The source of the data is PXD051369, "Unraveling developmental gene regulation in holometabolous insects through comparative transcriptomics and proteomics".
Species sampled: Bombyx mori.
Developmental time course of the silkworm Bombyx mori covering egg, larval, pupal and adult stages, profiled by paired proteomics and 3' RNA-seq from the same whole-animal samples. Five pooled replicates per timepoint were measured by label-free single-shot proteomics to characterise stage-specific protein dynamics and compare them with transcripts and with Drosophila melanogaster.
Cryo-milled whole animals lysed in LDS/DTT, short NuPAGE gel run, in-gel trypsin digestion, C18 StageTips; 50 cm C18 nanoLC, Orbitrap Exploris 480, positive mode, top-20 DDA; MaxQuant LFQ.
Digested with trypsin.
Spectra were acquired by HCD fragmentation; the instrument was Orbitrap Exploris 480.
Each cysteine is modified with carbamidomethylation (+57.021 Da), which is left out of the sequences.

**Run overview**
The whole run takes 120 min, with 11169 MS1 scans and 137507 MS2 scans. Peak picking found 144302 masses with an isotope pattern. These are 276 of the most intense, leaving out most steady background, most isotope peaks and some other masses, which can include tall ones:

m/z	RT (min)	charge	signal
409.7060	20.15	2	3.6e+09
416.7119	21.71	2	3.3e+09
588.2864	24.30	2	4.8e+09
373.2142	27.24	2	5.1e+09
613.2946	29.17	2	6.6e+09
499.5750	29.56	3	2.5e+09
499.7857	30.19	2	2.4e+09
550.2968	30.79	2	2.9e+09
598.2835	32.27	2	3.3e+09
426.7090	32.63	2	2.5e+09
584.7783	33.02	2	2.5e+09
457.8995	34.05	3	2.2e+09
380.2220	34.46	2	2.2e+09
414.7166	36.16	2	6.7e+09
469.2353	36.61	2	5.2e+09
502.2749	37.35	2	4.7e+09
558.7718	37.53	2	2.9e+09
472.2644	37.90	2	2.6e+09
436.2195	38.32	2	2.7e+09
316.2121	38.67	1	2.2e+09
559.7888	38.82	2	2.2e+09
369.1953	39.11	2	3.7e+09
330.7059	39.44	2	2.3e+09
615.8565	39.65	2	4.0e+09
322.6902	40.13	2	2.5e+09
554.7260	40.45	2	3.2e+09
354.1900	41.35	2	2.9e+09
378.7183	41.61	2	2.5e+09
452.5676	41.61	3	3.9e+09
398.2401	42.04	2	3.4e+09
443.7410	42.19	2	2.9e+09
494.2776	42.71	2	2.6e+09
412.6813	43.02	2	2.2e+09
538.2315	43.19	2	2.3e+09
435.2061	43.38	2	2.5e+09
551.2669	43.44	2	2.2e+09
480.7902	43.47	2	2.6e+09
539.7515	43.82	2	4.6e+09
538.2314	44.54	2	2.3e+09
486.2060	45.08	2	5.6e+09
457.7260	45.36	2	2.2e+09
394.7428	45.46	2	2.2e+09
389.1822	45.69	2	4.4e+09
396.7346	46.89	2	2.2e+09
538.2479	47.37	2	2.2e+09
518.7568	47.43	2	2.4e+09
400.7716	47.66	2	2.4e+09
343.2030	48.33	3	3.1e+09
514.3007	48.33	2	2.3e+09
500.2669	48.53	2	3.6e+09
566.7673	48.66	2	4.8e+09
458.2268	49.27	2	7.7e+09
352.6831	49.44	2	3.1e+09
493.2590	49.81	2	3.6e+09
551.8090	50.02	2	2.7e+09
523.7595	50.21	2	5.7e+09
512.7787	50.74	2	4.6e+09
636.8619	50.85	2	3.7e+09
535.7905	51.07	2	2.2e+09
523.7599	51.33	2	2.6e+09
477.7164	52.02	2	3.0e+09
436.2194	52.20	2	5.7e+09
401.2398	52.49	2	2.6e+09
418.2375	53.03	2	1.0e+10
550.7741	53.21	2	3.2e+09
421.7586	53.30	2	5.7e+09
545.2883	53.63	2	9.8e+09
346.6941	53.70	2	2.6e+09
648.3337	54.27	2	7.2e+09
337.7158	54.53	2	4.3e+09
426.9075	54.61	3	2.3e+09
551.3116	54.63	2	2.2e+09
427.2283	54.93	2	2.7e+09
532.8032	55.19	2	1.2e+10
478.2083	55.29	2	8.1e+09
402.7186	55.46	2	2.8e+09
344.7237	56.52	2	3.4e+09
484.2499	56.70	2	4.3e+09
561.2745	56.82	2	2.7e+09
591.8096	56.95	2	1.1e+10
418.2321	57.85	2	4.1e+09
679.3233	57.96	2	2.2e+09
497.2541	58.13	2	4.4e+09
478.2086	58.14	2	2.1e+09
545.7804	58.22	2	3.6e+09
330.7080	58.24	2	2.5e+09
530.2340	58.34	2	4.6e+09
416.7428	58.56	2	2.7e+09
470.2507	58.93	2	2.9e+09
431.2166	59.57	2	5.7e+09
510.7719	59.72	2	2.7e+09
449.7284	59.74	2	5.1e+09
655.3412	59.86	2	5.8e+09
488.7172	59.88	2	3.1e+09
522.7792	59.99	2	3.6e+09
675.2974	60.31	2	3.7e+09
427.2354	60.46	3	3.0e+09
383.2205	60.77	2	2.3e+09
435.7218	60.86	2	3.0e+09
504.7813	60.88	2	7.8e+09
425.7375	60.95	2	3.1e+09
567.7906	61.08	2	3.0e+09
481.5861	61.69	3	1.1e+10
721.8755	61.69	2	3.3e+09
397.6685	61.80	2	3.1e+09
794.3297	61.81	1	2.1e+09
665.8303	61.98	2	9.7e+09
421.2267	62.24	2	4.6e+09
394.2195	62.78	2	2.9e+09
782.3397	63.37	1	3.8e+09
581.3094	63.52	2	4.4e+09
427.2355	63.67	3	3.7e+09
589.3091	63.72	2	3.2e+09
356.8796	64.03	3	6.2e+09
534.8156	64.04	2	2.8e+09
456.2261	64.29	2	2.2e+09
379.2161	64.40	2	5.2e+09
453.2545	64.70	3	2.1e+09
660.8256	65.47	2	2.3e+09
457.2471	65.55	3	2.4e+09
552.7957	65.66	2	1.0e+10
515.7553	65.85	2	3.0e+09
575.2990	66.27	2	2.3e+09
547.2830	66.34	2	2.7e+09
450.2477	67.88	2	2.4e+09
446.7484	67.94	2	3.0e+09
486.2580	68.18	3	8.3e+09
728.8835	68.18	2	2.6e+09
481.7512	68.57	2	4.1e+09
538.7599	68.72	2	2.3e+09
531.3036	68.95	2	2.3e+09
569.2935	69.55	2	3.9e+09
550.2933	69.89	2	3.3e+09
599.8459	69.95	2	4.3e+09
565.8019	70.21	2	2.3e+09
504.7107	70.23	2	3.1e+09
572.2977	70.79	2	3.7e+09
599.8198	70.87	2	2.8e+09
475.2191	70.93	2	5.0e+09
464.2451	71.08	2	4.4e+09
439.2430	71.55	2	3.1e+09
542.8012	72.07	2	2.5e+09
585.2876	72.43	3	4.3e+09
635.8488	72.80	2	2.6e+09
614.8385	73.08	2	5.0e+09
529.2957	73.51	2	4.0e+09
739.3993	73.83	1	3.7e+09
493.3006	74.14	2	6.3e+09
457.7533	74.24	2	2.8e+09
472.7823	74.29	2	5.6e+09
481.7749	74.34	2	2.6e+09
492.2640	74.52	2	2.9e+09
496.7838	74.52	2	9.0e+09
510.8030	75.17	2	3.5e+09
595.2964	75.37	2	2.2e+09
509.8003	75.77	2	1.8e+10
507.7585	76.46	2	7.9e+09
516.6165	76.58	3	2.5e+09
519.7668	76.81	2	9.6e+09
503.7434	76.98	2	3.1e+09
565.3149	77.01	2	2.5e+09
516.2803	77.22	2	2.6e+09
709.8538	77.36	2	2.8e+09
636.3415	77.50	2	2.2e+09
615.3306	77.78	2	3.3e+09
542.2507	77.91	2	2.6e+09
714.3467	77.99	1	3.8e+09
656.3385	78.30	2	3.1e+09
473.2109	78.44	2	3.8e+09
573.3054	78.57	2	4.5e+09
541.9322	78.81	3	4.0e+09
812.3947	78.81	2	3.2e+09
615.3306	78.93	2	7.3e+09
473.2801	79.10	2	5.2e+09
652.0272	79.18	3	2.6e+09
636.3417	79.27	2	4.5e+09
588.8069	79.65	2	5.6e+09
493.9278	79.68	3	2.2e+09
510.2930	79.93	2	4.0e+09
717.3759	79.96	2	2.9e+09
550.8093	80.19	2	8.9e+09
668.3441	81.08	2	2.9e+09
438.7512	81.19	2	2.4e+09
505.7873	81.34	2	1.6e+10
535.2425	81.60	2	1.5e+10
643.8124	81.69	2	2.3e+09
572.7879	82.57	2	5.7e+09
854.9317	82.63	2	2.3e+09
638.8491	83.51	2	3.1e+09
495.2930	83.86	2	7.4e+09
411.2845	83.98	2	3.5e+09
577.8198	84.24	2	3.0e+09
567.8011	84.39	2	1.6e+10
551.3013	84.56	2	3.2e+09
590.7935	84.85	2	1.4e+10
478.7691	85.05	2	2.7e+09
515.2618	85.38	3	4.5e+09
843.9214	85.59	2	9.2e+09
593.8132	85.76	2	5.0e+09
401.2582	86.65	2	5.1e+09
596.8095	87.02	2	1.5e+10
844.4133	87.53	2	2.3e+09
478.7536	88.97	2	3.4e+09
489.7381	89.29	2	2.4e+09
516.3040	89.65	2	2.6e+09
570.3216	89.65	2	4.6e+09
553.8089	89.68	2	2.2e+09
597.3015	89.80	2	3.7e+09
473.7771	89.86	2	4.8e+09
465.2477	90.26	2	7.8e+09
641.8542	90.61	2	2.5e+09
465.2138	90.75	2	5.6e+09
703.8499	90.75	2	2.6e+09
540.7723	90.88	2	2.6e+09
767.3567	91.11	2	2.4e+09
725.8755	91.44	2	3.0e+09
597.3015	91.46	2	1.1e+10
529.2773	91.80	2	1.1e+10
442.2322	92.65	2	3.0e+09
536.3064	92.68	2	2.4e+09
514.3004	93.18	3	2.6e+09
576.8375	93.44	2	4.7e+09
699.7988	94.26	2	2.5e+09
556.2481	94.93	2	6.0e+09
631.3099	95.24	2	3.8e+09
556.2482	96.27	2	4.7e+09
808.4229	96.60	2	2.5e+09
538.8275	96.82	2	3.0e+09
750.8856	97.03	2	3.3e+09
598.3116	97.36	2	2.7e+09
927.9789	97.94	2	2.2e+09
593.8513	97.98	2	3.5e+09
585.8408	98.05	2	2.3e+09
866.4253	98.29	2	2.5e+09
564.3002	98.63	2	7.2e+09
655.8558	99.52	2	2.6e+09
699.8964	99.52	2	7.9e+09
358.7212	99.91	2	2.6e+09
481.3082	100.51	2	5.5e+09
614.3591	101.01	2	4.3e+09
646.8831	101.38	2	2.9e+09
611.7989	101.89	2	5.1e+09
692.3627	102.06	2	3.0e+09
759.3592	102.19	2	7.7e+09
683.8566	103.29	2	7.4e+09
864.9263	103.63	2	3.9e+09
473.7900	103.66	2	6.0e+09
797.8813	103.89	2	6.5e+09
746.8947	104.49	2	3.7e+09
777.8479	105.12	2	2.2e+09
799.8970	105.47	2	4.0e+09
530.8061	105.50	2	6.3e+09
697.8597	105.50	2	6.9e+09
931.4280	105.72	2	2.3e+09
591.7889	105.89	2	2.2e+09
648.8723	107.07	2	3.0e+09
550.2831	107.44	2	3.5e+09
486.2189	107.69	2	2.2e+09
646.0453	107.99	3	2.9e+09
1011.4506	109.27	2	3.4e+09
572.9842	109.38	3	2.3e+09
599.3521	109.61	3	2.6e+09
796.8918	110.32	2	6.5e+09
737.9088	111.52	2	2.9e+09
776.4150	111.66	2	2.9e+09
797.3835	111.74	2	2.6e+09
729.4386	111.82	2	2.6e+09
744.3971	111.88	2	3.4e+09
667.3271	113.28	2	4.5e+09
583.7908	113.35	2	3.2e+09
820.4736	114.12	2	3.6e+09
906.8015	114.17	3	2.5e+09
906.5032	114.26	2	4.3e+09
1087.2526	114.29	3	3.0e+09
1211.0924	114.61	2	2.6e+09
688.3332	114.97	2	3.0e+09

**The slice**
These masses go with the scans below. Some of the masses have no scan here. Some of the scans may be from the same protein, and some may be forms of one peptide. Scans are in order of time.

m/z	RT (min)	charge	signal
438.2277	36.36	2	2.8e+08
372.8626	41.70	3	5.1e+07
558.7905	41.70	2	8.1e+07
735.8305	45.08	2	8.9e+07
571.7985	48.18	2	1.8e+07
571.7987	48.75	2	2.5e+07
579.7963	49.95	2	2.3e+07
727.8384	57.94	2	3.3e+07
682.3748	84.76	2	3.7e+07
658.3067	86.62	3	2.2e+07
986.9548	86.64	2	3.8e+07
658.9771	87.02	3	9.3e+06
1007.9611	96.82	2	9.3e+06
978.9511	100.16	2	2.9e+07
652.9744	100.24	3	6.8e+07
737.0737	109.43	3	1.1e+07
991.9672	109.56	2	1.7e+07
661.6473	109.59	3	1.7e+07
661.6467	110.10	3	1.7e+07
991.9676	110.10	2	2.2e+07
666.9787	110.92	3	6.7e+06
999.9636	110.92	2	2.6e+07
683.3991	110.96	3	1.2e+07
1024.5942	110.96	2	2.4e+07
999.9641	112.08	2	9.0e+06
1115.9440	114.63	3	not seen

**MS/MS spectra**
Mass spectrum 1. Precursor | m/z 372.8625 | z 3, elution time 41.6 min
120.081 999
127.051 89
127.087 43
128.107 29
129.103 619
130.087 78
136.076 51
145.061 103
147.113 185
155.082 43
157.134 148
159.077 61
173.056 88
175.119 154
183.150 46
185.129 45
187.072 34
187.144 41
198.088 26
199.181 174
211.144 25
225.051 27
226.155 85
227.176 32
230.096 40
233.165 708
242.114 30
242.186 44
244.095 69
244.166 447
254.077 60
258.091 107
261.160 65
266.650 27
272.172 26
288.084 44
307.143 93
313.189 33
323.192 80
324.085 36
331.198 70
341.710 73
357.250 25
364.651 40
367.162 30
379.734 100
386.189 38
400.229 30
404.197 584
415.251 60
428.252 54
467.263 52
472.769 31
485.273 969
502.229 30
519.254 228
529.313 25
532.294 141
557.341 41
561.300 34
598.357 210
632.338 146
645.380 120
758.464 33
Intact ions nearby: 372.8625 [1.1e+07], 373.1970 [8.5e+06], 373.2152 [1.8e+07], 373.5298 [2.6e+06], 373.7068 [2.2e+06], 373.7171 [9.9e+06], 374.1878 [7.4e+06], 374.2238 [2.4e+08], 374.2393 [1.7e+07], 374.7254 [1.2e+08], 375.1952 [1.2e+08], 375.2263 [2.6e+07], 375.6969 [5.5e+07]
Peptide: DGDALLKPCK - almost certain
Source protein: Hemolymph juvenile hormone binding protein (hJHBP, Q9U555)
Peak labels:
* 129.103 = y1-H2O
* 404.197 = y3
* 147.113 = y1
* 532.294 = y4
* 645.380 = y5
* 145.061 = a2
* 379.734 = y6(2+)
* 307.143 = y2
* 173.056 = b2
* 323.192 = y5(2+)
* 130.087 = y1-NH3
* 244.095 = GDA internal
* 415.251 = y7(2+)
* 288.084 = b3
* 386.189 = y3-H2O
* 758.464 = y6
* 472.769 = y8(2+)
* 266.650 = y4(2+)

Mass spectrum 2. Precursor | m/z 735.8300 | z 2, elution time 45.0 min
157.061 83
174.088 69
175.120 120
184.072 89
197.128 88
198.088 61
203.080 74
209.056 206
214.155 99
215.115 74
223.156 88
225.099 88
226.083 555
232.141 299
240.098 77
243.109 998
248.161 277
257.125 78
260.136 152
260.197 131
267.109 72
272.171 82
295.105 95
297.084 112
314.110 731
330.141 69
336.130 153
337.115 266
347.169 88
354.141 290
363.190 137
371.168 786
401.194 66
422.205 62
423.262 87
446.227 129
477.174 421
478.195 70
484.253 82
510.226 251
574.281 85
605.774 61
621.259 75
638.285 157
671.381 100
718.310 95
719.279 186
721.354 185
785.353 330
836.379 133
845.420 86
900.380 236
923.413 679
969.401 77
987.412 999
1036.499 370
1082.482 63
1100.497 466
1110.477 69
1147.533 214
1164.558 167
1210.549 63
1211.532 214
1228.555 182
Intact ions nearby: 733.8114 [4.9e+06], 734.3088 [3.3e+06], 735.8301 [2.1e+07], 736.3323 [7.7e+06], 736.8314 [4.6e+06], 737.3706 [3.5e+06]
Peptide: NQQISDFQM(+15.99)DTK - almost certain
Source protein: Hemolymph juvenile hormone binding protein (hJHBP, Q9U555)
Peak labels:
* 987.412 = y8
* 243.109 = b2
* 371.168 = b3
* 923.413 = y8-CH4SO
* 226.083 = b2-NH3
* 1100.497 = y9
* 1036.499 = y9-CH4SO
* 785.353 = y6
* 354.141 = b3-NH3
* 248.161 = y2
* 510.226 = y4
* 900.380 = y7
* 1211.532 = y10-NH3
* 721.354 = y6-CH4SO
* 1228.555 = y10
* 1164.558 = y10-CH4SO
* 638.285 = y5
* 363.190 = y3
* 836.379 = y7-CH4SO
* 446.227 = y4-CH4SO
* 225.099 = b2-H2O
* 574.281 = y5-CH4SO
* 484.253 = b4
* 257.125 = QQ internal
* 969.401 = y8-H2O
* 621.259 = y5-NH3
* 215.115 = a2
* 478.195 = SDFQ internal
* 1082.482 = y9-H2O
* 1210.549 = y10-H2O
* 605.774 = y10-H2O(2+)

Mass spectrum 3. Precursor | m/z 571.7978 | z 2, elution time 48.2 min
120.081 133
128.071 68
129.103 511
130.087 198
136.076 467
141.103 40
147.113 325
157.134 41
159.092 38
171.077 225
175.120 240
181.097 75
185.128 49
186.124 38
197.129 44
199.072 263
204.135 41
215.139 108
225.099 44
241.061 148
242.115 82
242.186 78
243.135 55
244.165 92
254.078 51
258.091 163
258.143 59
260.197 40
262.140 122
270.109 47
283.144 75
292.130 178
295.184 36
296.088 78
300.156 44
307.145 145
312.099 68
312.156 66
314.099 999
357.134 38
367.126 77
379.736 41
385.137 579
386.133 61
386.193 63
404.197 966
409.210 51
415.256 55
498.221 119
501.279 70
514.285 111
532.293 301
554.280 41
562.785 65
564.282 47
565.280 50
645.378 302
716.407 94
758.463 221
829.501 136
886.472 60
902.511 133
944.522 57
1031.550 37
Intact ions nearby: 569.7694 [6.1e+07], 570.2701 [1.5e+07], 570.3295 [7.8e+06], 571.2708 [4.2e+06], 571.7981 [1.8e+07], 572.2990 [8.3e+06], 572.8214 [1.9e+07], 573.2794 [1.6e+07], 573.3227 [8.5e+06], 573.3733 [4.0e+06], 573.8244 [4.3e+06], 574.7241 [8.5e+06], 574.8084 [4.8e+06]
Compared with scan 1, the neutral mass is about 26.02 Da heavier. The peaks in common include that scan's y1, y2, y3, y4, y5, y6, y6(2+) and y7(2+). Shifted by that mass: that scan's b2 to 199.072, b3 to 314.099.
Peptide: (+26.02)-DGDALLKPCK - highly likely
Source protein: Hemolymph juvenile hormone binding protein (hJHBP, Q9U555)
Peak labels:
* 314.099 = b3
* 404.197 = y3
* 385.137 = b4
* 129.103 = y1-H2O
* 147.113 = y1
* 645.378 = y5
* 532.293 = y4
* 199.072 = b2
* 171.077 = a2
* 758.463 = y6
* 130.087 = y1-NH3
* 258.091 = PC internal
* 307.145 = y2
* 829.501 = y7
* 498.221 = b5
* 514.285 = y4-H2O
* 296.088 = b3-H2O
* 242.186 = LK internal
* 367.126 = b4-H2O
* 501.279 = y9(2+)
* 944.522 = y8
* 415.256 = y7(2+)
* 185.128 = AL internal
* 300.156 = DAL internal
* 379.736 = y6(2+)
* 157.134 = AL-CO internal

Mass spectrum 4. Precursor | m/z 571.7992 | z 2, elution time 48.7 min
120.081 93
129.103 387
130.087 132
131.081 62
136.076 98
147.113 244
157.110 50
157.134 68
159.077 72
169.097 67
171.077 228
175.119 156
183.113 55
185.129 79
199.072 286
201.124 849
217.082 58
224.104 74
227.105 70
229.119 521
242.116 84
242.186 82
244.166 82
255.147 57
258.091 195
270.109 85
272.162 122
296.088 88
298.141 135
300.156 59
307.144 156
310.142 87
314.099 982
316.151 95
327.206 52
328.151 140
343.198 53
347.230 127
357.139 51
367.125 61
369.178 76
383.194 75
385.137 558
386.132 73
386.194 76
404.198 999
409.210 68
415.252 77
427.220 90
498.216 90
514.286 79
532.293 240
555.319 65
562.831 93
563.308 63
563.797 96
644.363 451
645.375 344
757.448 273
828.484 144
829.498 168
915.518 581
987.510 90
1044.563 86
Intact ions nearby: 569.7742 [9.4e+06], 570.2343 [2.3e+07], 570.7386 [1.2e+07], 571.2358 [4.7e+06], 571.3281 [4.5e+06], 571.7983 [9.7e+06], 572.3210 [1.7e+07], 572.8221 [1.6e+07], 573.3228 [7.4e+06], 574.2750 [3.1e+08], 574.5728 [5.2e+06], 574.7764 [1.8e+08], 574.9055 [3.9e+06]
Same precursor as scan 3. Recurring here: scan 3's b5, y1, y2, y3, y4, y5, y7 and y7(2+).
Peptide: (+26.02)-DGDALLKPCK - more likely than not
Source protein: Hemolymph juvenile hormone binding protein (hJHBP, Q9U555), if the peptide is right
Peak labels:
* 404.198 = y3
* 314.099 = b3
* 385.137 = b4
* 129.103 = y1-H2O
* 645.375 = y5
* 199.072 = b2
* 147.113 = y1
* 532.293 = y4
* 171.077 = a2
* 258.091 = PC internal
* 829.498 = y7
* 307.144 = y2
* 130.087 = y1-NH3
* 498.216 = b5
* 296.088 = b3-H2O
* 242.186 = LK internal
* 185.129 = AL internal
* 514.286 = y4-H2O
* 415.252 = y7(2+)
* 157.134 = AL-CO internal
* 367.125 = b4-H2O
* 300.156 = DAL internal
* 357.139 = a4

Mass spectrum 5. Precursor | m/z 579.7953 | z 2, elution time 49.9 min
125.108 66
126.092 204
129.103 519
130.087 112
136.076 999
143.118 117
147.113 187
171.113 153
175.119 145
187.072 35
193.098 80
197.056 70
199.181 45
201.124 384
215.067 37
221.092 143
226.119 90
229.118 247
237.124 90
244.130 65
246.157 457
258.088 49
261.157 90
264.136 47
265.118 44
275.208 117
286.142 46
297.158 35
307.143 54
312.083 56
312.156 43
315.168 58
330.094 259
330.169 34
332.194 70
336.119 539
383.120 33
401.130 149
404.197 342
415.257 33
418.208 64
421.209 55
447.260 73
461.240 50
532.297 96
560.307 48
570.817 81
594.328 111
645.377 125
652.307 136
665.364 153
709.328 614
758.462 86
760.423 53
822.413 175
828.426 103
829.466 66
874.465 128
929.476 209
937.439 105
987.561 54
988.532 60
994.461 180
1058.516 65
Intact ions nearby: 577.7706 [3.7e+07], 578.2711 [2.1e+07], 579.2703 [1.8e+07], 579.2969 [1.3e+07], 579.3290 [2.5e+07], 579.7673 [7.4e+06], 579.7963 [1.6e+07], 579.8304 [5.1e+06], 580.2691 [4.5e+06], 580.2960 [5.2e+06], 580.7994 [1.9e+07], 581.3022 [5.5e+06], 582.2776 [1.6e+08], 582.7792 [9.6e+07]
Against scan 1, the neutral mass is about 42.01 Da heavier. Recurring here: that scan's y1, y2, y3, y4, y5, y6 and y7(2+). Moved by the same mass: scan 1's b2 to 215.067, b3 to 330.094.
Peptide: (+42.01)-DGDALLKPCK - almost certain
Source protein: Hemolymph juvenile hormone binding protein (hJHBP, Q9U555)
Peak labels:
* 129.103 = y1-H2O
* 404.197 = y3
* 330.094 = b3
* 147.113 = y1
* 994.461 = b9-H2O
* 401.130 = b4
* 645.377 = y5
* 130.087 = y1-NH3
* 532.297 = y4
* 758.462 = y6
* 197.056 = b2-H2O
* 312.083 = b3-H2O
* 307.143 = y2
* 215.067 = b2
* 187.072 = a2
* 415.257 = y7(2+)
* 383.120 = b4-H2O
Probably mixed in: YGDLGAYGDAR, 2+, precursor 579.27. Ions: y1 175.119, b2 221.092, y2 246.157, b3 336.119, y4 418.208, y6 652.307, y7 709.328, y8 822.413, y9 937.439

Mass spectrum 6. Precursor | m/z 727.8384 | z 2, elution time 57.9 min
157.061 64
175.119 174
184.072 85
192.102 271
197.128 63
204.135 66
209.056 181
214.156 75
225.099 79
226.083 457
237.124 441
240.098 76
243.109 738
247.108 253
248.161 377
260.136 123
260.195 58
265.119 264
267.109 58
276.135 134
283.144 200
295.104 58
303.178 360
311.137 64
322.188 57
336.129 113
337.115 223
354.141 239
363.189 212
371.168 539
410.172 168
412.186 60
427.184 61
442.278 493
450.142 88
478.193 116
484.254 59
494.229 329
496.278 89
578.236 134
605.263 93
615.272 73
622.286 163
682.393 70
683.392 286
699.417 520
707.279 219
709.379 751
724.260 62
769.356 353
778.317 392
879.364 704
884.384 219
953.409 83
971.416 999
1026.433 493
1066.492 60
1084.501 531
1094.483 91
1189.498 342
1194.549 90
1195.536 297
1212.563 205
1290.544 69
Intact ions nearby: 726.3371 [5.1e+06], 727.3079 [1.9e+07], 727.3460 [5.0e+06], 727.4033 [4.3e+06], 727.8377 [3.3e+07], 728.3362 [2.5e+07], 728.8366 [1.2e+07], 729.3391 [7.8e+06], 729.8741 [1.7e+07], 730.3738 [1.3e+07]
Against scan 2, this peptide measures about 15.98 Da lighter. The peaks in common include that scan's b2, b3, b4, y2 and y3. Moved by the same mass: scan 2's y5 to 622.286, y6 to 769.356, y7 to 884.384, y8 to 971.416, y9 to 1084.501.
Peptide: NQQISDFQMDTK - highly likely
Source protein: Hemolymph juvenile hormone binding protein (hJHBP, Q9U555)
Peak labels:
* 971.416 = y8
* 243.109 = b2
* 371.168 = b3
* 1084.501 = y9
* 226.083 = b2-NH3
* 248.161 = y2
* 769.356 = y6
* 1189.498 = b10-H2O
* 494.229 = y4
* 1195.536 = y10-NH3
* 354.141 = b3-NH3
* 884.384 = y7
* 363.189 = y3
* 1212.563 = y10
* 622.286 = y5
* 276.135 = FQ internal
* 478.193 = SDFQ internal
* 605.263 = y5-NH3
* 1194.549 = y10-H2O
* 953.409 = y8-H2O
* 225.099 = b2-H2O
* 1290.544 = b11-H2O
* 1066.492 = y9-H2O
* 484.254 = b4

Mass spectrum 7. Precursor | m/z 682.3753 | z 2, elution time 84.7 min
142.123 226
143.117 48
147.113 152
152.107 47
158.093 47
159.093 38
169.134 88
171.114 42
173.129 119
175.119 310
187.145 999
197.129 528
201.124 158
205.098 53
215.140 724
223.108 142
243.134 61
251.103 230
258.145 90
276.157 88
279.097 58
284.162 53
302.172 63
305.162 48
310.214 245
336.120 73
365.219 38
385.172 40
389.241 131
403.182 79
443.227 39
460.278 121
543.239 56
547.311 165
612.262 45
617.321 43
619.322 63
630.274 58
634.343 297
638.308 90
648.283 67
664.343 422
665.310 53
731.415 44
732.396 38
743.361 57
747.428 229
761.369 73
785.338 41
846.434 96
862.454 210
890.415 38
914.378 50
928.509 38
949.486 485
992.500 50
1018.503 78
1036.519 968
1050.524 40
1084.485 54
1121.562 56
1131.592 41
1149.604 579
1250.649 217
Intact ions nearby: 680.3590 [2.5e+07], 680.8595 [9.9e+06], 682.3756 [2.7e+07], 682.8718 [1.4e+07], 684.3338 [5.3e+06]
Peptide: ITLSSDLSSALEK - highly likely
Source protein: a variant or close relative of Hemolymph juvenile hormone binding protein (hJHBP, Q9U555)
Peak labels:
* 187.145 = a2
* 1036.519 = y10
* 215.140 = b2
* 1149.604 = y11
* 197.129 = b2-H2O
* 949.486 = y9
* 634.343 = y6
* 310.214 = b3-H2O
* 747.428 = y7
* 1250.649 = y12
* 862.454 = y8
* 547.311 = y5
* 201.124 = LS internal
* 147.113 = y1
* 389.241 = y3
* 460.278 = y4
* 173.129 = LS-CO internal
* 258.145 = y2-H2O
* 276.157 = y2
* 403.182 = LSSD internal
* 1018.503 = y10-H2O
* 302.172 = TLS internal
* 243.134 = LE internal
* 284.162 = TLS-H2O internal
* 617.321 = b6
* 1131.592 = y11-H2O
Probably mixed in: DYGLECEMFAK, 2+, precursor 681.79. Ions: b2 279.097, b3 336.120, y3 365.219, y6 785.338, y7 914.378, y9 1084.485

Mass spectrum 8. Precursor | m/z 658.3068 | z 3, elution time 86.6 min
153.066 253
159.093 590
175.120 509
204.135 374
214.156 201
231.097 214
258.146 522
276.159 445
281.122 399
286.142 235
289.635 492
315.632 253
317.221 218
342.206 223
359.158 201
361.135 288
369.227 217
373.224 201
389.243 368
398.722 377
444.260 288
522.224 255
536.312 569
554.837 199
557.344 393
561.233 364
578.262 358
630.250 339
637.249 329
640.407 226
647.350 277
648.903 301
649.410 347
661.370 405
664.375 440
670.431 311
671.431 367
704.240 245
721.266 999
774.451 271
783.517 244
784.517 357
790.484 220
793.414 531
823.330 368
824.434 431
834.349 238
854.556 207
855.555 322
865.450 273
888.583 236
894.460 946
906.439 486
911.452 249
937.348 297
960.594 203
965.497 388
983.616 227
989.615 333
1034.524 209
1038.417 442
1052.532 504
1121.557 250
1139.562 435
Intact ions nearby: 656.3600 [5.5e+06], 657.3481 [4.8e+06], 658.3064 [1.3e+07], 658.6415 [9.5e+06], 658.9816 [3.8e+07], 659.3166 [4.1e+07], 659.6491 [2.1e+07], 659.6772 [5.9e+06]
Peptide: LGDM(+15.99)QCLSSATEQFLEK - almost certain
Source protein: Hemolymph juvenile hormone binding protein (hJHBP, Q9U555)
Peak labels:
* 721.266 = b6
* 894.460 = y7
* 536.312 = y4
* 793.414 = y6
* 258.146 = a3
* 1052.532 = y9
* 276.159 = y2
* 664.375 = y5
* 1139.562 = y10
* 965.497 = y8
* 389.243 = y3
* 561.233 = b5
* 647.350 = y5-NH3
* 1121.557 = y10-H2O
* 704.240 = b6-NH3
* 834.349 = b7
* 286.142 = b3
* 1034.524 = y9-H2O
* 359.158 = TEQ internal

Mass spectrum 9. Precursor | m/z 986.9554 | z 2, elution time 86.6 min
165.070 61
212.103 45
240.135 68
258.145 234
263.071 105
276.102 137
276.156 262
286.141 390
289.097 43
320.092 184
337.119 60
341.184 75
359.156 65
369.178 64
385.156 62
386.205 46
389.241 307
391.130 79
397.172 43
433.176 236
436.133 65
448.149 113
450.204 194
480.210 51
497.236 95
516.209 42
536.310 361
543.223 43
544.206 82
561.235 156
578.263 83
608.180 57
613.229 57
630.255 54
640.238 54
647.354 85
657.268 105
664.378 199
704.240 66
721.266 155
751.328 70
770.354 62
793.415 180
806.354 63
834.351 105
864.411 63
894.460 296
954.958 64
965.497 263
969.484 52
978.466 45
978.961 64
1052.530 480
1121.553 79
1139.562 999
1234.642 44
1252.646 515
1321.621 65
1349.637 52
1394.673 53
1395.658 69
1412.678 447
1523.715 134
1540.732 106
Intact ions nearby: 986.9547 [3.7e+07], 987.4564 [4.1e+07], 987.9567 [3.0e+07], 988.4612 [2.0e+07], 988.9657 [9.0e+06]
Same neutral mass as scan 8, in a different charge state and at about the same time. Recurring here: that scan's y2, y3, y4, y6, y7, y8, y9 and y10.
Peptide: LGDM(+15.99)QCLSSATEQFLEK - almost certain
Source protein: Hemolymph juvenile hormone binding protein (hJHBP, Q9U555)
Peak labels:
* 1139.562 = y10
* 1252.646 = y11
* 1052.530 = y9
* 1412.678 = y12
* 286.141 = b3
* 536.310 = y4
* 389.241 = y3
* 894.460 = y7
* 965.497 = y8
* 276.156 = y2
* 433.176 = b4
* 258.145 = a3
* 320.092 = GDM(+15.99) internal
* 793.415 = y6
* 561.235 = b5
* 721.266 = b6
* 276.102 = M(+15.99)Q internal
* 1523.715 = y13-NH3
* 448.149 = GDM(+15.99)Q internal
* 1540.732 = y13
* 834.351 = b7
* 263.071 = DM(+15.99) internal
* 657.268 = b6-CH4SO
* 497.236 = b5-CH4SO
* 544.206 = b5-NH3
* 1121.553 = y10-H2O
* 391.130 = DM(+15.99)Q internal
* 1395.658 = y12-NH3
* 704.240 = b6-NH3
* 436.133 = M(+15.99)QC internal
* 359.156 = TEQ internal
* 369.178 = b4-CH4SO
* 954.958 = p-CH4SO(2+)
* 806.354 = a7
* 770.354 = b7-CH4SO
* 1394.673 = y12-H2O
* 1234.642 = y11-H2O
* 289.097 = QC internal
* 543.223 = b5-H2O

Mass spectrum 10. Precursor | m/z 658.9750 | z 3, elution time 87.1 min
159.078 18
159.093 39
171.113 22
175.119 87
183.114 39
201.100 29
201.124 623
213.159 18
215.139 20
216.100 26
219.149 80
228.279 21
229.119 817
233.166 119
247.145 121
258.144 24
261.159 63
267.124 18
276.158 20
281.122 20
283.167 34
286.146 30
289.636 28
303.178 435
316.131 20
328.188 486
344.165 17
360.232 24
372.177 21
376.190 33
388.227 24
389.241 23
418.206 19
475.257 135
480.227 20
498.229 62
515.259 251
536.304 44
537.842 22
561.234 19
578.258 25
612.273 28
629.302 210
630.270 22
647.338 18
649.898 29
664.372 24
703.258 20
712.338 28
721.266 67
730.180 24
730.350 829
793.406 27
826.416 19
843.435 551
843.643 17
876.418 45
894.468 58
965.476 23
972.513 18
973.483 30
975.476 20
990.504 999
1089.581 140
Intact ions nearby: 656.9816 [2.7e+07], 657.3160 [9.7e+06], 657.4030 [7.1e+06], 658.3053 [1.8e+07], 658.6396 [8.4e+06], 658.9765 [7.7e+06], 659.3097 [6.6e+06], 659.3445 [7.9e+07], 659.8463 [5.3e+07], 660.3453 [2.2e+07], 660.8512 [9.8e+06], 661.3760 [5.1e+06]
Peptide: LGDM(+15.99)QCLSSATEQFLEK via the M+2 peak - highly likely
Source protein: Hemolymph juvenile hormone binding protein (hJHBP, Q9U555)
Peak labels:
* 721.266 = b6
* 894.468 = y7
* 536.304 = y4
* 793.406 = y6
* 664.372 = y5
* 258.144 = a3
* 965.476 = y8
* 389.241 = y3
* 171.113 = b2
* 276.158 = y2
* 703.258 = b6-H2O
* 561.234 = b5
* 647.338 = y5-NH3

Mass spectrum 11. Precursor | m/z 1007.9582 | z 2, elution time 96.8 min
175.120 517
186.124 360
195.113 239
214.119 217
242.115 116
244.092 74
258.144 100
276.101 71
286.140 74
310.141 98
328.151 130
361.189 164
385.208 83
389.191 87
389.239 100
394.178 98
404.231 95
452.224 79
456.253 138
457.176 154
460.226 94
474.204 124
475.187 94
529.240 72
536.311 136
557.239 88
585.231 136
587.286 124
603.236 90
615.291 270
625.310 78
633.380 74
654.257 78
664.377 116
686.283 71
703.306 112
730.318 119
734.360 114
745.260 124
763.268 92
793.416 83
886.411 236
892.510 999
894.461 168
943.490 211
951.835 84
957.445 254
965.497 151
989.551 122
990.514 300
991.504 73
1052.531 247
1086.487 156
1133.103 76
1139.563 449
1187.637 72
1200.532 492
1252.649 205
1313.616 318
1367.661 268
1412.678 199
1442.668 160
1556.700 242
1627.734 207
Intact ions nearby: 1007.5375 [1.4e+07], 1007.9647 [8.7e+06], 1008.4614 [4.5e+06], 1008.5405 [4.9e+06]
Relative to scan 8, this peptide measures about 42.00 Da heavier. Shared peaks include scan 8's y3, y4, y6, y7, y8, y9 and y10. Shifted by that mass: that scan's b3 to 328.151.
Peptide: (+42.01)-LGDM(+15.99)QCLSSATEQFLEK - more likely than not
Source protein: Hemolymph juvenile hormone binding protein (hJHBP, Q9U555), if the peptide is right
Peak labels:
* 1139.563 = y10
* 1052.531 = y9
* 195.113 = b2-H2O
* 1252.649 = y11
* 1412.678 = y12
* 894.461 = y7
* 457.176 = b4-H2O
* 965.497 = y8
* 536.311 = y4
* 585.231 = b5-H2O
* 328.151 = b3
* 745.260 = b6-H2O
* 389.239 = y3
* 258.144 = y2-H2O
* 310.141 = b3-H2O
* 475.187 = b4
* 793.416 = y6

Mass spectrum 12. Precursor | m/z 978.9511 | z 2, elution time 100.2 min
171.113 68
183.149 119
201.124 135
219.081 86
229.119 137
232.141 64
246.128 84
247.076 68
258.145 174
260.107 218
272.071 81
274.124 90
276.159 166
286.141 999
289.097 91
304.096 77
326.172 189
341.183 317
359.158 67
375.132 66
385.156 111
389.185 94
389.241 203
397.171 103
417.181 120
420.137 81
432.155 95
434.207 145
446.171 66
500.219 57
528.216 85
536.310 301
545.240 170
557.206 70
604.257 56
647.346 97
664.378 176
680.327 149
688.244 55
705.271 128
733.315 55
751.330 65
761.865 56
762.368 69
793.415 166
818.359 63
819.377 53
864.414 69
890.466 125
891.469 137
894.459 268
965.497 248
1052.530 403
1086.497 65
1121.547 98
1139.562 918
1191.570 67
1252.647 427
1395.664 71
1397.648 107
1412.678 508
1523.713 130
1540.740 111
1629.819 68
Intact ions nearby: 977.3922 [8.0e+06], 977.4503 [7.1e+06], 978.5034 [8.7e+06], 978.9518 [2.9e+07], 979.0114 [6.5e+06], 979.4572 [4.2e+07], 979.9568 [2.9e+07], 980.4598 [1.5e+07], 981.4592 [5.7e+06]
Against scan 9, the neutral mass is about 16.01 Da lighter. The peaks in common include that scan's y6, y7, y8, y9, y10, y11, y12 and y13. Shifted by that mass: that scan's b5 to 545.240, b6 to 705.271, b7 to 818.359.
Peptide: LGDMQCLSSATEQFLEK - highly likely
Source protein: Hemolymph juvenile hormone binding protein (hJHBP, Q9U555)
Peak labels:
* 286.141 = b3
* 1139.562 = y10
* 1412.678 = y12
* 1252.647 = y11
* 1052.530 = y9
* 536.310 = y4
* 894.459 = y7
* 965.497 = y8
* 260.107 = MQ internal
* 389.241 = y3
* 258.145 = a3
* 545.240 = b5
* 793.415 = y6
* 276.159 = y2
* 201.124 = LS internal
* 1523.713 = y13-NH3
* 705.271 = b6
* 417.181 = b4
* 1540.740 = y13
* 1121.547 = y10-H2O
* 647.346 = y5-NH3
* 432.155 = GDMQ internal
* 389.185 = a4
* 289.097 = QC internal
* 274.124 = CL internal
* 219.081 = DM-CO internal
* 528.216 = b5-NH3
* 246.128 = CL-CO internal
* 420.137 = MQC internal
* 304.096 = GDM internal
* 762.368 = y13-H2O(2+) 13C
* 171.113 = b2
* 247.076 = DM internal
* 359.158 = TEQ internal
* 375.132 = DMQ internal
* 818.359 = b7
* 761.865 = y13-H2O(2+)
* 688.244 = b6-NH3

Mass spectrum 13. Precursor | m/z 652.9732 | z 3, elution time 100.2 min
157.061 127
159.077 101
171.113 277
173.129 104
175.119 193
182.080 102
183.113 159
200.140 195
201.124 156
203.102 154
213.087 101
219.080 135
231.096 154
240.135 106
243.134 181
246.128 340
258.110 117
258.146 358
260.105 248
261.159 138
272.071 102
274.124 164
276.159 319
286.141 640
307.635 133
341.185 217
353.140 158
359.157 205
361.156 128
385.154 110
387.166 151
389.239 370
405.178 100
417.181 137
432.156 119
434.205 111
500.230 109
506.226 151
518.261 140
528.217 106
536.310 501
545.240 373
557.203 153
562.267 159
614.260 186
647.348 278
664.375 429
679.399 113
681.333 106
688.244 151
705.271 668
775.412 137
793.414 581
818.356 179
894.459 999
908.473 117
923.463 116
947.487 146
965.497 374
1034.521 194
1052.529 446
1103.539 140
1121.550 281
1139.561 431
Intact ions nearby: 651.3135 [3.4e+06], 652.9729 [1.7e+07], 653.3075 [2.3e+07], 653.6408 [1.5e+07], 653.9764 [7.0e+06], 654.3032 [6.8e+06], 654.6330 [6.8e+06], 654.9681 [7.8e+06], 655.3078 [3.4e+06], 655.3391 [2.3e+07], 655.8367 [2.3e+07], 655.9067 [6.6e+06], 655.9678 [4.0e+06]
Same neutral mass as scan 12, in a different charge state and at about the same time. Shared peaks include scan 12's y2, y3, y4, y6, y7, y8, y9 and y10.
Peptide: LGDMQCLSSATEQFLEK - almost certain
Source protein: Hemolymph juvenile hormone binding protein (hJHBP, Q9U555)
Peak labels:
* 894.459 = y7
* 705.271 = b6
* 286.141 = b3
* 793.414 = y6
* 536.310 = y4
* 1052.529 = y9
* 1139.561 = y10
* 664.375 = y5
* 965.497 = y8
* 545.240 = b5
* 389.239 = y3
* 258.146 = a3
* 246.128 = CL-CO internal
* 276.159 = y2
* 1121.550 = y10-H2O
* 647.348 = y5-NH3
* 171.113 = b2
* 260.105 = MQ internal
* 359.157 = TEQ internal
* 1034.521 = y9-H2O
* 243.134 = LE internal
* 818.356 = b7
* 274.124 = CL internal
* 183.113 = LS-H2O internal
* 201.124 = LS internal
* 203.102 = TE-CO internal
* 231.096 = TE internal
* 688.244 = b6-NH3
* 387.166 = EQF-H2O internal
* 506.226 = TEQF internal
* 947.487 = y8-H2O
* 518.261 = EQFL internal
* 261.159 = FL internal
* 417.181 = b4
* 361.156 = CLS internal
* 432.156 = GDMQ internal
* 258.110 = EQ internal
* 528.217 = b5-NH3
* 173.129 = LS-CO internal
* 213.087 = TE-H2O internal
* 159.077 = SA internal
* 405.178 = EQF internal

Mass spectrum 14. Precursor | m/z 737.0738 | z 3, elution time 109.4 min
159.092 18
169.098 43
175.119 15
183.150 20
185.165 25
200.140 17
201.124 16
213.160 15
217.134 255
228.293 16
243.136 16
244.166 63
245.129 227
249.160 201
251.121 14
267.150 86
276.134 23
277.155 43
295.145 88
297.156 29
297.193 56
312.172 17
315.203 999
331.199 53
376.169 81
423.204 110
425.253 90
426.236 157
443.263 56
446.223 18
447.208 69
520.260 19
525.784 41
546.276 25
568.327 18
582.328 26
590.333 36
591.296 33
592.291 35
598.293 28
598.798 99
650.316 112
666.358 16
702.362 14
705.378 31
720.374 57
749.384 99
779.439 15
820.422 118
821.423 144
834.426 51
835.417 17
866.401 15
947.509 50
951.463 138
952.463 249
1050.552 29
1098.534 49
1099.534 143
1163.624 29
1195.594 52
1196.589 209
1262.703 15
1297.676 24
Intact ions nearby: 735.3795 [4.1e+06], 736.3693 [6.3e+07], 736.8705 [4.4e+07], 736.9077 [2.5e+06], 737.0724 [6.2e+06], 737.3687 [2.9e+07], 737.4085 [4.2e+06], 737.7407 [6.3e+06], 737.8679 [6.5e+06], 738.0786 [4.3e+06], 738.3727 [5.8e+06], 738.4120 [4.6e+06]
Peptide: TKADLHIVGDIVIELTEQSK - highly likely
Source protein: Hemolymph juvenile hormone binding protein (hJHBP, Q9U555)
Peak labels:
* 834.426 = y7
* 947.509 = y8
* 525.784 = b10(2+)
* 592.291 = y5
* 705.378 = y6
* 1163.624 = b11
* 1050.552 = b10
* 582.328 = b11(2+)
* 666.358 = b6
* 779.439 = b7
* 1262.703 = b12
Probably mixed in: YLPFMAVGFDSPK, 2+, precursor 736.37. Ions: y2 244.166, b2 277.155, y3 331.199, y4 446.223, y6 650.316, y7 749.384, y8 820.422, y9 951.463, y10 1098.534

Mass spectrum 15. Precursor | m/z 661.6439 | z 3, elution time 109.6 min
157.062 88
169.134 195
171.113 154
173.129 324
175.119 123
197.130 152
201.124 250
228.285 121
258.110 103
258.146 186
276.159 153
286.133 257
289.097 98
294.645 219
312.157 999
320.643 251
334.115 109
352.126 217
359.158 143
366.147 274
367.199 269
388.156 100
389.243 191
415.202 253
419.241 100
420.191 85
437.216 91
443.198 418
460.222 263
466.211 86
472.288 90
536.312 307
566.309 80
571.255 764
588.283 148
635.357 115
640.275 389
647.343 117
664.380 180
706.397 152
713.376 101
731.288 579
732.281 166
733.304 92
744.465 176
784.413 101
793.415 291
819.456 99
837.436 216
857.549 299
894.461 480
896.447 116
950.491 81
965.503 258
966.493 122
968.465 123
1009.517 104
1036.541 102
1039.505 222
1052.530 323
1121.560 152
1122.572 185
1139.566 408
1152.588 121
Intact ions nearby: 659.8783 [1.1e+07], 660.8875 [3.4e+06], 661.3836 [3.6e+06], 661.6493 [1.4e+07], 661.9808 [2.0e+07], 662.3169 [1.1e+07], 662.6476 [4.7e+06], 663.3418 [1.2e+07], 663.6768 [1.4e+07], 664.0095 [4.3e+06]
Relative to scan 13, the neutral mass is about 26.01 Da heavier. Shared peaks include scan 13's y3, y4, y5, y6, y7, y8, y9 and y10. Moved by the same mass: scan 13's b2 to 197.130, b3 to 312.157, b4 to 443.198, b5 to 571.255, b6 to 731.288.
Peptide: (+26.02)-LGDMQCLSSATEQFLEK - highly likely
Source protein: Hemolymph juvenile hormone binding protein (hJHBP, Q9U555)
Peak labels:
* 312.157 = b3
* 571.255 = b5
* 731.288 = b6
* 894.461 = y7
* 443.198 = b4
* 1139.566 = y10
* 173.129 = LS-CO internal
* 1052.530 = y9
* 536.312 = y4
* 793.415 = y6
* 965.503 = y8
* 415.202 = a4
* 201.124 = LS internal
* 169.134 = a2
* 389.243 = y3
* 258.146 = y2-H2O
* 1122.572 = y10-H2O 13C
* 664.380 = y5
* 276.159 = y2
* 1121.560 = y10-H2O
* 197.130 = b2
* 359.158 = TEQ internal
* 647.343 = y5-NH3
* 258.110 = EQ internal
* 289.097 = QC internal

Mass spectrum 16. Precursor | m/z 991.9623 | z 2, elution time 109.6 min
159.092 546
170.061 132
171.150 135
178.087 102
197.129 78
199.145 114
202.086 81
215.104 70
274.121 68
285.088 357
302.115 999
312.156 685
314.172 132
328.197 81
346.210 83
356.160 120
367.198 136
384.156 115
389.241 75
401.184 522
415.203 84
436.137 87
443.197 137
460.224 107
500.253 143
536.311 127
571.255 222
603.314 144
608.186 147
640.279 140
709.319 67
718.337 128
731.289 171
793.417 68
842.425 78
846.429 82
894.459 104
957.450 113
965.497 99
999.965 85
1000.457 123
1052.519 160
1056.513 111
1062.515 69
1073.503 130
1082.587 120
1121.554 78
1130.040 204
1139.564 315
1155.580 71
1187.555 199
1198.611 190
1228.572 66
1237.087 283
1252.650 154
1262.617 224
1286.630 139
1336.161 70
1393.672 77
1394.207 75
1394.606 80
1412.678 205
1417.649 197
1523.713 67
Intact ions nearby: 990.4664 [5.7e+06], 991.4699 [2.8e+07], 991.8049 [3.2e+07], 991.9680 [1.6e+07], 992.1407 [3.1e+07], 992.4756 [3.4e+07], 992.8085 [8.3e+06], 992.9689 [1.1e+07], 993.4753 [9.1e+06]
The same neutral mass as scan 15, at another charge and at about the same time. Recurring here: scan 15's b5, b6, y3, y4, y6, y7, y8 and y10.
Peptide: (+26.02)-LGDMQCLSSATEQFLEK - highly likely
Source protein: Hemolymph juvenile hormone binding protein (hJHBP, Q9U555)
Peak labels:
* 312.156 = b3
* 1139.564 = y10
* 571.255 = b5
* 1412.678 = y12
* 731.289 = b6
* 1252.650 = y11
* 443.197 = b4
* 536.311 = y4
* 894.459 = y7
* 965.497 = y8
* 415.203 = a4
* 197.129 = b2
* 1121.554 = y10-H2O
* 389.241 = y3
* 793.417 = y6
* 1523.713 = y13-NH3

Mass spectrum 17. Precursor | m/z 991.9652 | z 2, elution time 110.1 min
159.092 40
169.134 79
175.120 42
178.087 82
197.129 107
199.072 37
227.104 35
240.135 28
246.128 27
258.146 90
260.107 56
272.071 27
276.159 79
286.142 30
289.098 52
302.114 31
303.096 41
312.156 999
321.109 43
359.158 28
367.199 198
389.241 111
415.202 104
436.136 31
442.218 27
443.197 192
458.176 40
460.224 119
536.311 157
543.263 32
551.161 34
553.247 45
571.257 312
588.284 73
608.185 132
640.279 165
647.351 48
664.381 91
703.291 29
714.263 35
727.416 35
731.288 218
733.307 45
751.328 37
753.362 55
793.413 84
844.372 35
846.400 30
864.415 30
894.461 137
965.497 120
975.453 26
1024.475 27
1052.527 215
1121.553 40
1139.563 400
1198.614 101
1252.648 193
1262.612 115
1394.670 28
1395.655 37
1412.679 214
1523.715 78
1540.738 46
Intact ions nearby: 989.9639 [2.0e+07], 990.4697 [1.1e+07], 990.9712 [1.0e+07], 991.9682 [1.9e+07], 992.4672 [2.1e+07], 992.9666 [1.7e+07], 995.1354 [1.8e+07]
The same precursor as scan 16. Shared peaks include scan 16's y3, y4, y6, y7, y8, y10, y11 and y12.
Peptide: (+26.02)-LGDMQCLSSATEQFLEK - highly likely
Source protein: Hemolymph juvenile hormone binding protein (hJHBP, Q9U555)
Peak labels:
* 312.156 = b3
* 1139.563 = y10
* 571.257 = b5
* 731.288 = b6
* 1052.527 = y9
* 1412.679 = y12
* 1252.648 = y11
* 443.197 = b4
* 536.311 = y4
* 894.461 = y7
* 965.497 = y8
* 389.241 = y3
* 197.129 = b2
* 415.202 = a4
* 258.146 = y2-H2O
* 793.413 = y6
* 169.134 = a2
* 276.159 = y2
* 1523.715 = y13-NH3
* 260.107 = MQ internal
* 289.098 = QC internal
* 1540.738 = y13
* 553.247 = b5-H2O
* 1121.553 = y10-H2O
* 1395.655 = y12-NH3
* 844.372 = b7
* 714.263 = b6-NH3
* 543.263 = a5
* 703.291 = a6
* 359.158 = TEQ internal
* 1394.670 = y12-H2O

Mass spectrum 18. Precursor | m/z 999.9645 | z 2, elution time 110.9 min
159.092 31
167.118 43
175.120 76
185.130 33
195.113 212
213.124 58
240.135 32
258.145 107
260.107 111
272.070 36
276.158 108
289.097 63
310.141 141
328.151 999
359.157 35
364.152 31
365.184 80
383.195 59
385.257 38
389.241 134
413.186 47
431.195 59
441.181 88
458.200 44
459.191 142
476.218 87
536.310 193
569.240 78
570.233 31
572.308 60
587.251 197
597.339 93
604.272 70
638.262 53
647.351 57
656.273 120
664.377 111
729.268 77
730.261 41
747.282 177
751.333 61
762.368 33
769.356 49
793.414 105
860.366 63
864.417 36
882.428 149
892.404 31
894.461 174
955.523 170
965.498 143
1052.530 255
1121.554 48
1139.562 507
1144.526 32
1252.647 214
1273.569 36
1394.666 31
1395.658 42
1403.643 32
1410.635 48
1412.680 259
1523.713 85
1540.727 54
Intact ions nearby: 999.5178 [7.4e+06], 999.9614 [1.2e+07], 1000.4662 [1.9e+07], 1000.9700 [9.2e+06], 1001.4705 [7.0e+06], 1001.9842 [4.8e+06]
Relative to scan 13, this peptide measures about 42.02 Da heavier. Recurring here: that scan's y2, y3, y4, y6, y7, y8, y9 and y10. Shifted by that mass: that scan's b2 to 213.124, b3 to 328.151, b4 to 459.191, b5 to 587.251, b6 to 747.282.
Peptide: (+42.01)-LGDMQCLSSATEQFLEK - more likely than not
Source protein: Hemolymph juvenile hormone binding protein (hJHBP, Q9U555), if the peptide is right
Peak labels:
* 328.151 = b3
* 1139.562 = y10
* 1412.680 = y12
* 1052.530 = y9
* 1252.647 = y11
* 195.113 = b2-H2O
* 587.251 = b5
* 536.310 = y4
* 747.282 = b6
* 894.461 = y7
* 965.498 = y8
* 459.191 = b4
* 310.141 = b3-H2O
* 389.241 = y3
* 260.107 = MQ internal
* 276.158 = y2
* 258.145 = y2-H2O
* 793.414 = y6
* 441.181 = b4-H2O
* 1523.713 = y13-NH3
* 569.240 = b5-H2O
* 729.268 = b6-H2O
* 289.097 = QC internal
* 860.366 = b7
* 431.195 = a4
* 213.124 = b2
* 1540.727 = y13
* 1121.554 = y10-H2O
* 1395.658 = y12-NH3
* 730.261 = b6-NH3
* 359.157 = TEQ internal
* 185.130 = a2
* 1394.666 = y12-H2O

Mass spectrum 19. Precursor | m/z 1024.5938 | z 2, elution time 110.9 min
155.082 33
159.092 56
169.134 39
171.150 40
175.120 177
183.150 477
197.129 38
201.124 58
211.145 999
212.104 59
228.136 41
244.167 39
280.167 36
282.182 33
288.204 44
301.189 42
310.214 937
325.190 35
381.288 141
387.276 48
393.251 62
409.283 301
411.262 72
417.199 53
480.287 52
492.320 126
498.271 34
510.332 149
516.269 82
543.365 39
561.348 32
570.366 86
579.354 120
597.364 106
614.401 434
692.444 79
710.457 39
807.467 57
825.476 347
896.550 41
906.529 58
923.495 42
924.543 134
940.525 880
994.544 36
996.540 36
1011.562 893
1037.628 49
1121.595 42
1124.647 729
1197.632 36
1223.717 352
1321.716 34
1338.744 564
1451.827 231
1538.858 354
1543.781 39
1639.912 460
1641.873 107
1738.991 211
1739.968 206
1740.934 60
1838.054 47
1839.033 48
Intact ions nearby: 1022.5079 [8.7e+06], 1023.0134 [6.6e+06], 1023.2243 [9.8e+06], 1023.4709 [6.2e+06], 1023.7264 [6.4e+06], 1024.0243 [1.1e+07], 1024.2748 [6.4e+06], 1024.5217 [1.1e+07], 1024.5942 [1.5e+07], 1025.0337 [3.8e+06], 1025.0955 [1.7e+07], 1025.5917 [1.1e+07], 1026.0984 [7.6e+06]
Peptide: PLVVTSLDVIAPNDAGVVIR - almost certain
Source protein: Hemolymph juvenile hormone binding protein (hJHBP, Q9U555)
Peak labels:
* 211.145 = b2
* 310.214 = b3
* 1011.562 = y10
* 940.525 = y9
* 1124.647 = y11
* 1338.744 = y13
* 183.150 = a2
* 1639.912 = y16
* 614.401 = y6
* 1538.858 = y15
* 1223.717 = y12
* 825.476 = b8
* 409.283 = b4
* 1451.827 = y14
* 1738.991 = y17
* 175.120 = y1
* 510.332 = b5
* 381.288 = a4
* 924.543 = b9
* 492.320 = b5-H2O
* 579.354 = b6-H2O
* 597.364 = b6
* 692.444 = b7-H2O
* 212.104 = PN internal
* 201.124 = VT internal
* 906.529 = b9-H2O
* 807.467 = b8-H2O
* 417.199 = TSLD internal
* 1037.628 = b10
* 387.276 = y3
* 1838.054 = y18
* 288.204 = y2
* 923.495 = y9-NH3
* 896.550 = a9
* 228.136 = AGV internal
* 543.365 = y5
* 994.544 = y10-NH3
* 1321.716 = y13-NH3
* 282.182 = IAP internal

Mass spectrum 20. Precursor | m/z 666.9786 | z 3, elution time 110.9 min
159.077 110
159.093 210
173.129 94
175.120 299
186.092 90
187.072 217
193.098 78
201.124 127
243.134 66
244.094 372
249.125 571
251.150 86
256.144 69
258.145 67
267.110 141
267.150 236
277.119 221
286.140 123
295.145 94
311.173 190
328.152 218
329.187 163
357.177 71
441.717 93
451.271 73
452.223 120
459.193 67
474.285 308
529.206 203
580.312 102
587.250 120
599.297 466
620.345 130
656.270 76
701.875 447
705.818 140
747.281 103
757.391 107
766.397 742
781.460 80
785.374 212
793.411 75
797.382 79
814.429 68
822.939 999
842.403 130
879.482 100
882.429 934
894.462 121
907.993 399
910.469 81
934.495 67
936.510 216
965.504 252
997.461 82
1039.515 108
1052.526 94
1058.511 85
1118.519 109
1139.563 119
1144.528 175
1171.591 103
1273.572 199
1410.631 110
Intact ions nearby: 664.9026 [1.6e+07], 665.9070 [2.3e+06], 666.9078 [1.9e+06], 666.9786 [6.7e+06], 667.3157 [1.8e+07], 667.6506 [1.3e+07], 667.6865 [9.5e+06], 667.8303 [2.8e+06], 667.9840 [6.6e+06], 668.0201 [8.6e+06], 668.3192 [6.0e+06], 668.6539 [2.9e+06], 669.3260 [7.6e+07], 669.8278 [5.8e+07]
Peptide: (+42.01)-LGDMQCLSSATEQFLEK - about even
Source protein: Hemolymph juvenile hormone binding protein (hJHBP, Q9U555), if the peptide is right
Peak labels:
* 965.504 = y8
* 328.152 = b3
* 894.462 = y7
* 587.250 = b5
* 1139.563 = y10
* 747.281 = b6
* 1052.526 = y9
* 793.411 = y6
* 258.145 = y2-H2O
* 459.193 = b4

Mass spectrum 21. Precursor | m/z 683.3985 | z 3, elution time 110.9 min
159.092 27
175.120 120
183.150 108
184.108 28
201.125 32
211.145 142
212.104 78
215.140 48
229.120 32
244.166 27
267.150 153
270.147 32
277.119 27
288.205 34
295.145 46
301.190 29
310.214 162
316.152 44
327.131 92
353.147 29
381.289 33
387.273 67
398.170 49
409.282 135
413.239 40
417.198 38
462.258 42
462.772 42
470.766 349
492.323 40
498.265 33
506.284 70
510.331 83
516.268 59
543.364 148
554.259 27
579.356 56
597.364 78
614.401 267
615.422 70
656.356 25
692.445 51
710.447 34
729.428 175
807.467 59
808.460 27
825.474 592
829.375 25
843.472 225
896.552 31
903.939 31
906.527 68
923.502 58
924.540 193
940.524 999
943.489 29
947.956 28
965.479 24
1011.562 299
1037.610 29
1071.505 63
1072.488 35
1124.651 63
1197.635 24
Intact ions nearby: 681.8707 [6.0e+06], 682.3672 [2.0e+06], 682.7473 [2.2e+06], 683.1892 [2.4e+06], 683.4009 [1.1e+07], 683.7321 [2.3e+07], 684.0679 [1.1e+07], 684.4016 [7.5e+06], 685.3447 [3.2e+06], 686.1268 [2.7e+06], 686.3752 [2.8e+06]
Same neutral mass as scan 19, at another charge and at about the same time. Recurring here: scan 19's y1, y2, y3, y5, y6, y9, y10 and y11.
Peptide: PLVVTSLDVIAPNDAGVVIR - almost certain
Source protein: Hemolymph juvenile hormone binding protein (hJHBP, Q9U555)
Peak labels:
* 940.524 = y9
* 825.474 = b8
* 470.766 = y9(2+)
* 1011.562 = y10
* 614.401 = y6
* 843.472 = y8
* 924.540 = b9
* 729.428 = y7
* 310.214 = b3
* 543.364 = y5
* 211.145 = b2
* 409.282 = b4
* 175.120 = y1
* 183.150 = a2
* 327.131 = PND internal
* 510.331 = b5
* 597.364 = b6
* 212.104 = PN internal
* 506.284 = y10(2+)
* 906.527 = b9-H2O
* 387.273 = y3
* 1124.651 = y11
* 807.467 = b8-H2O
* 923.502 = y9-NH3
* 579.356 = b6-H2O
* 398.170 = APND internal
* 316.152 = SLD internal
* 462.258 = y9-NH3(2+)
* 413.239 = y8-H2O(2+)
* 492.323 = b5-H2O
* 417.198 = TSLD internal
* 288.205 = y2
* 710.447 = b7
* 381.289 = a4
* 229.120 = LD internal
* 201.125 = VT internal
* 896.552 = a9
* 184.108 = PN-CO internal
* 554.259 = PNDAGV internal

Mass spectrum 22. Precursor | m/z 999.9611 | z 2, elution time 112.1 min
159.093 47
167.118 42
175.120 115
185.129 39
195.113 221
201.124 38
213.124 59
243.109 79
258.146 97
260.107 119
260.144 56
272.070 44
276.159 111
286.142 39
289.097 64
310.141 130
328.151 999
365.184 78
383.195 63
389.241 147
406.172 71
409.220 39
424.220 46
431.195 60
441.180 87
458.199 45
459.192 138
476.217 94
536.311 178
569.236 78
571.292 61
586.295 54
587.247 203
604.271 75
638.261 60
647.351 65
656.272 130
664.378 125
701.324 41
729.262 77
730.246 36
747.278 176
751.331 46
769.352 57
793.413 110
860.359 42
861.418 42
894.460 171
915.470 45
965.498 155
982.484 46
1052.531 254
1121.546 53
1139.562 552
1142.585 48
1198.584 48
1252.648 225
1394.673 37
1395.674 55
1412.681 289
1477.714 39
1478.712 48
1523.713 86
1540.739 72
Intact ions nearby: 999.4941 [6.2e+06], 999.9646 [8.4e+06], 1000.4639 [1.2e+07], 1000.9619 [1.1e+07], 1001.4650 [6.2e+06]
Compared with scan 13, the neutral mass is about 42.01 Da heavier. The peaks in common include that scan's y2, y3, y4, y6, y7, y8, y9 and y10. Moved by the same mass: scan 13's b2 to 213.124, b3 to 328.151, b4 to 459.192, b5 to 587.247, b6 to 747.278.
Peptide: (+42.01)-LGDMQCLSSATEQFLEK - more likely than not
Source protein: Hemolymph juvenile hormone binding protein (hJHBP, Q9U555), if the peptide is right
Peak labels:
* 328.151 = b3
* 1139.562 = y10
* 1412.681 = y12
* 1052.531 = y9
* 1252.648 = y11
* 195.113 = b2-H2O
* 587.247 = b5
* 536.311 = y4
* 747.278 = b6
* 894.460 = y7
* 965.498 = y8
* 389.241 = y3
* 459.192 = b4
* 310.141 = b3-H2O
* 260.107 = MQ internal
* 276.159 = y2
* 793.413 = y6
* 258.146 = y2-H2O
* 441.180 = b4-H2O
* 1523.713 = y13-NH3
* 569.236 = b5-H2O
* 1540.739 = y13
* 289.097 = QC internal
* 431.195 = a4
* 213.124 = b2
* 1395.674 = y12-H2O 13C
* 1121.546 = y10-H2O
* 185.129 = a2
* 201.124 = LS internal
* 1394.673 = y12-H2O

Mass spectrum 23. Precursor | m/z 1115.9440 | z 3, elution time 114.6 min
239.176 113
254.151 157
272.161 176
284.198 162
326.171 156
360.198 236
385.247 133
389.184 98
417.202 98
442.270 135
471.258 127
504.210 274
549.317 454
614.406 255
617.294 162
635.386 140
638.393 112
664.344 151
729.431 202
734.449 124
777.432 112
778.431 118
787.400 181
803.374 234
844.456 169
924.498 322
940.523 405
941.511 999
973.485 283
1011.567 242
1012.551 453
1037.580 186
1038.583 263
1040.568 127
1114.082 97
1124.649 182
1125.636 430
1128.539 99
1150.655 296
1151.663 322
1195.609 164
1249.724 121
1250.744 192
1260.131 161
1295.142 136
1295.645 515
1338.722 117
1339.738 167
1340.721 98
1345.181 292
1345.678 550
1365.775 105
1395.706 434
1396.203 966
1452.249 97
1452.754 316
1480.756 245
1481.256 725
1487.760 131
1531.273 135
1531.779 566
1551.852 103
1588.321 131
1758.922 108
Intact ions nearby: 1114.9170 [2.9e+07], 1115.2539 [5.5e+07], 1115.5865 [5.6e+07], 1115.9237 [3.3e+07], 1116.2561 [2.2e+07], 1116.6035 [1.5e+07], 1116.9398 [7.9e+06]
Against scan 21, this peptide measures about 1297.64 Da heavier. The peaks in common include scan 21's y6, y7, y9, y10 and y11.
Peptide: GIPQYDIWPIDPLVVTSLDVIAPNDAGVVIR - highly likely
Source protein: Hemolymph juvenile hormone binding protein (hJHBP, Q9U555)
Peak labels:
* 1395.706 = b12
* 940.523 = y9
* 973.485 = b8
* 614.406 = y6
* 1011.567 = y10
* 729.431 = y7
* 1124.649 = y11
* 787.400 = b7

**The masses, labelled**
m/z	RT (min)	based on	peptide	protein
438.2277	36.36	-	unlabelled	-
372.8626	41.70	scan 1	DGDALLKPCK	hJHBP
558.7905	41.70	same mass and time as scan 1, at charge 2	DGDALLKPCK	hJHBP
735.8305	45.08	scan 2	NQQISDFQM(+15.99)DTK	hJHBP
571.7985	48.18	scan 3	(+26.02)-DGDALLKPCK	hJHBP
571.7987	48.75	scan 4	(+26.02)-DGDALLKPCK (uncertain)	hJHBP, if the peptide is right
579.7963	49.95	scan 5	(+42.01)-DGDALLKPCK	hJHBP
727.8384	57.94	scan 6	NQQISDFQMDTK	hJHBP
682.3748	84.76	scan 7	ITLSSDLSSALEK	a variant or close relative of hJHBP
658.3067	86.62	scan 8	LGDM(+15.99)QCLSSATEQFLEK	hJHBP
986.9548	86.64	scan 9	LGDM(+15.99)QCLSSATEQFLEK	hJHBP
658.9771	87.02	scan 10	LGDM(+15.99)QCLSSATEQFLEK via the M+2 peak	hJHBP
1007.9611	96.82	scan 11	(+42.01)-LGDM(+15.99)QCLSSATEQFLEK (uncertain)	hJHBP, if the peptide is right
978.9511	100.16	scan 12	LGDMQCLSSATEQFLEK	hJHBP
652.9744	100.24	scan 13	LGDMQCLSSATEQFLEK	hJHBP
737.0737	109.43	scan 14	TKADLHIVGDIVIELTEQSK	hJHBP
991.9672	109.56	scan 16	(+26.02)-LGDMQCLSSATEQFLEK	hJHBP
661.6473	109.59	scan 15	(+26.02)-LGDMQCLSSATEQFLEK	hJHBP
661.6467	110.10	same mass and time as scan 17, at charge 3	(+26.02)-LGDMQCLSSATEQFLEK	hJHBP
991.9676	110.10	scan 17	(+26.02)-LGDMQCLSSATEQFLEK	hJHBP
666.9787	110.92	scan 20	(+42.01)-LGDMQCLSSATEQFLEK (only a guess)	hJHBP, if the peptide is right
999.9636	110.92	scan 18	(+42.01)-LGDMQCLSSATEQFLEK (uncertain)	hJHBP, if the peptide is right
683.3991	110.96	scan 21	PLVVTSLDVIAPNDAGVVIR	hJHBP
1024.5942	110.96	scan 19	PLVVTSLDVIAPNDAGVVIR	hJHBP
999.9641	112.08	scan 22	(+42.01)-LGDMQCLSSATEQFLEK (uncertain)	hJHBP, if the peptide is right
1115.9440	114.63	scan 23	GIPQYDIWPIDPLVVTSLDVIAPNDAGVVIR	hJHBP

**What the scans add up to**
- Scans 1, 2, 3, 5, 6, 7, 8, 9, 10, 12, 13, 14, 15, 16, 17, 19, 21 and 23: 7 peptides of Hemolymph juvenile hormone binding protein (hJHBP, Q9U555) or of its close relatives. Scans 4, 11, 18, 20 and 22 may belong here too.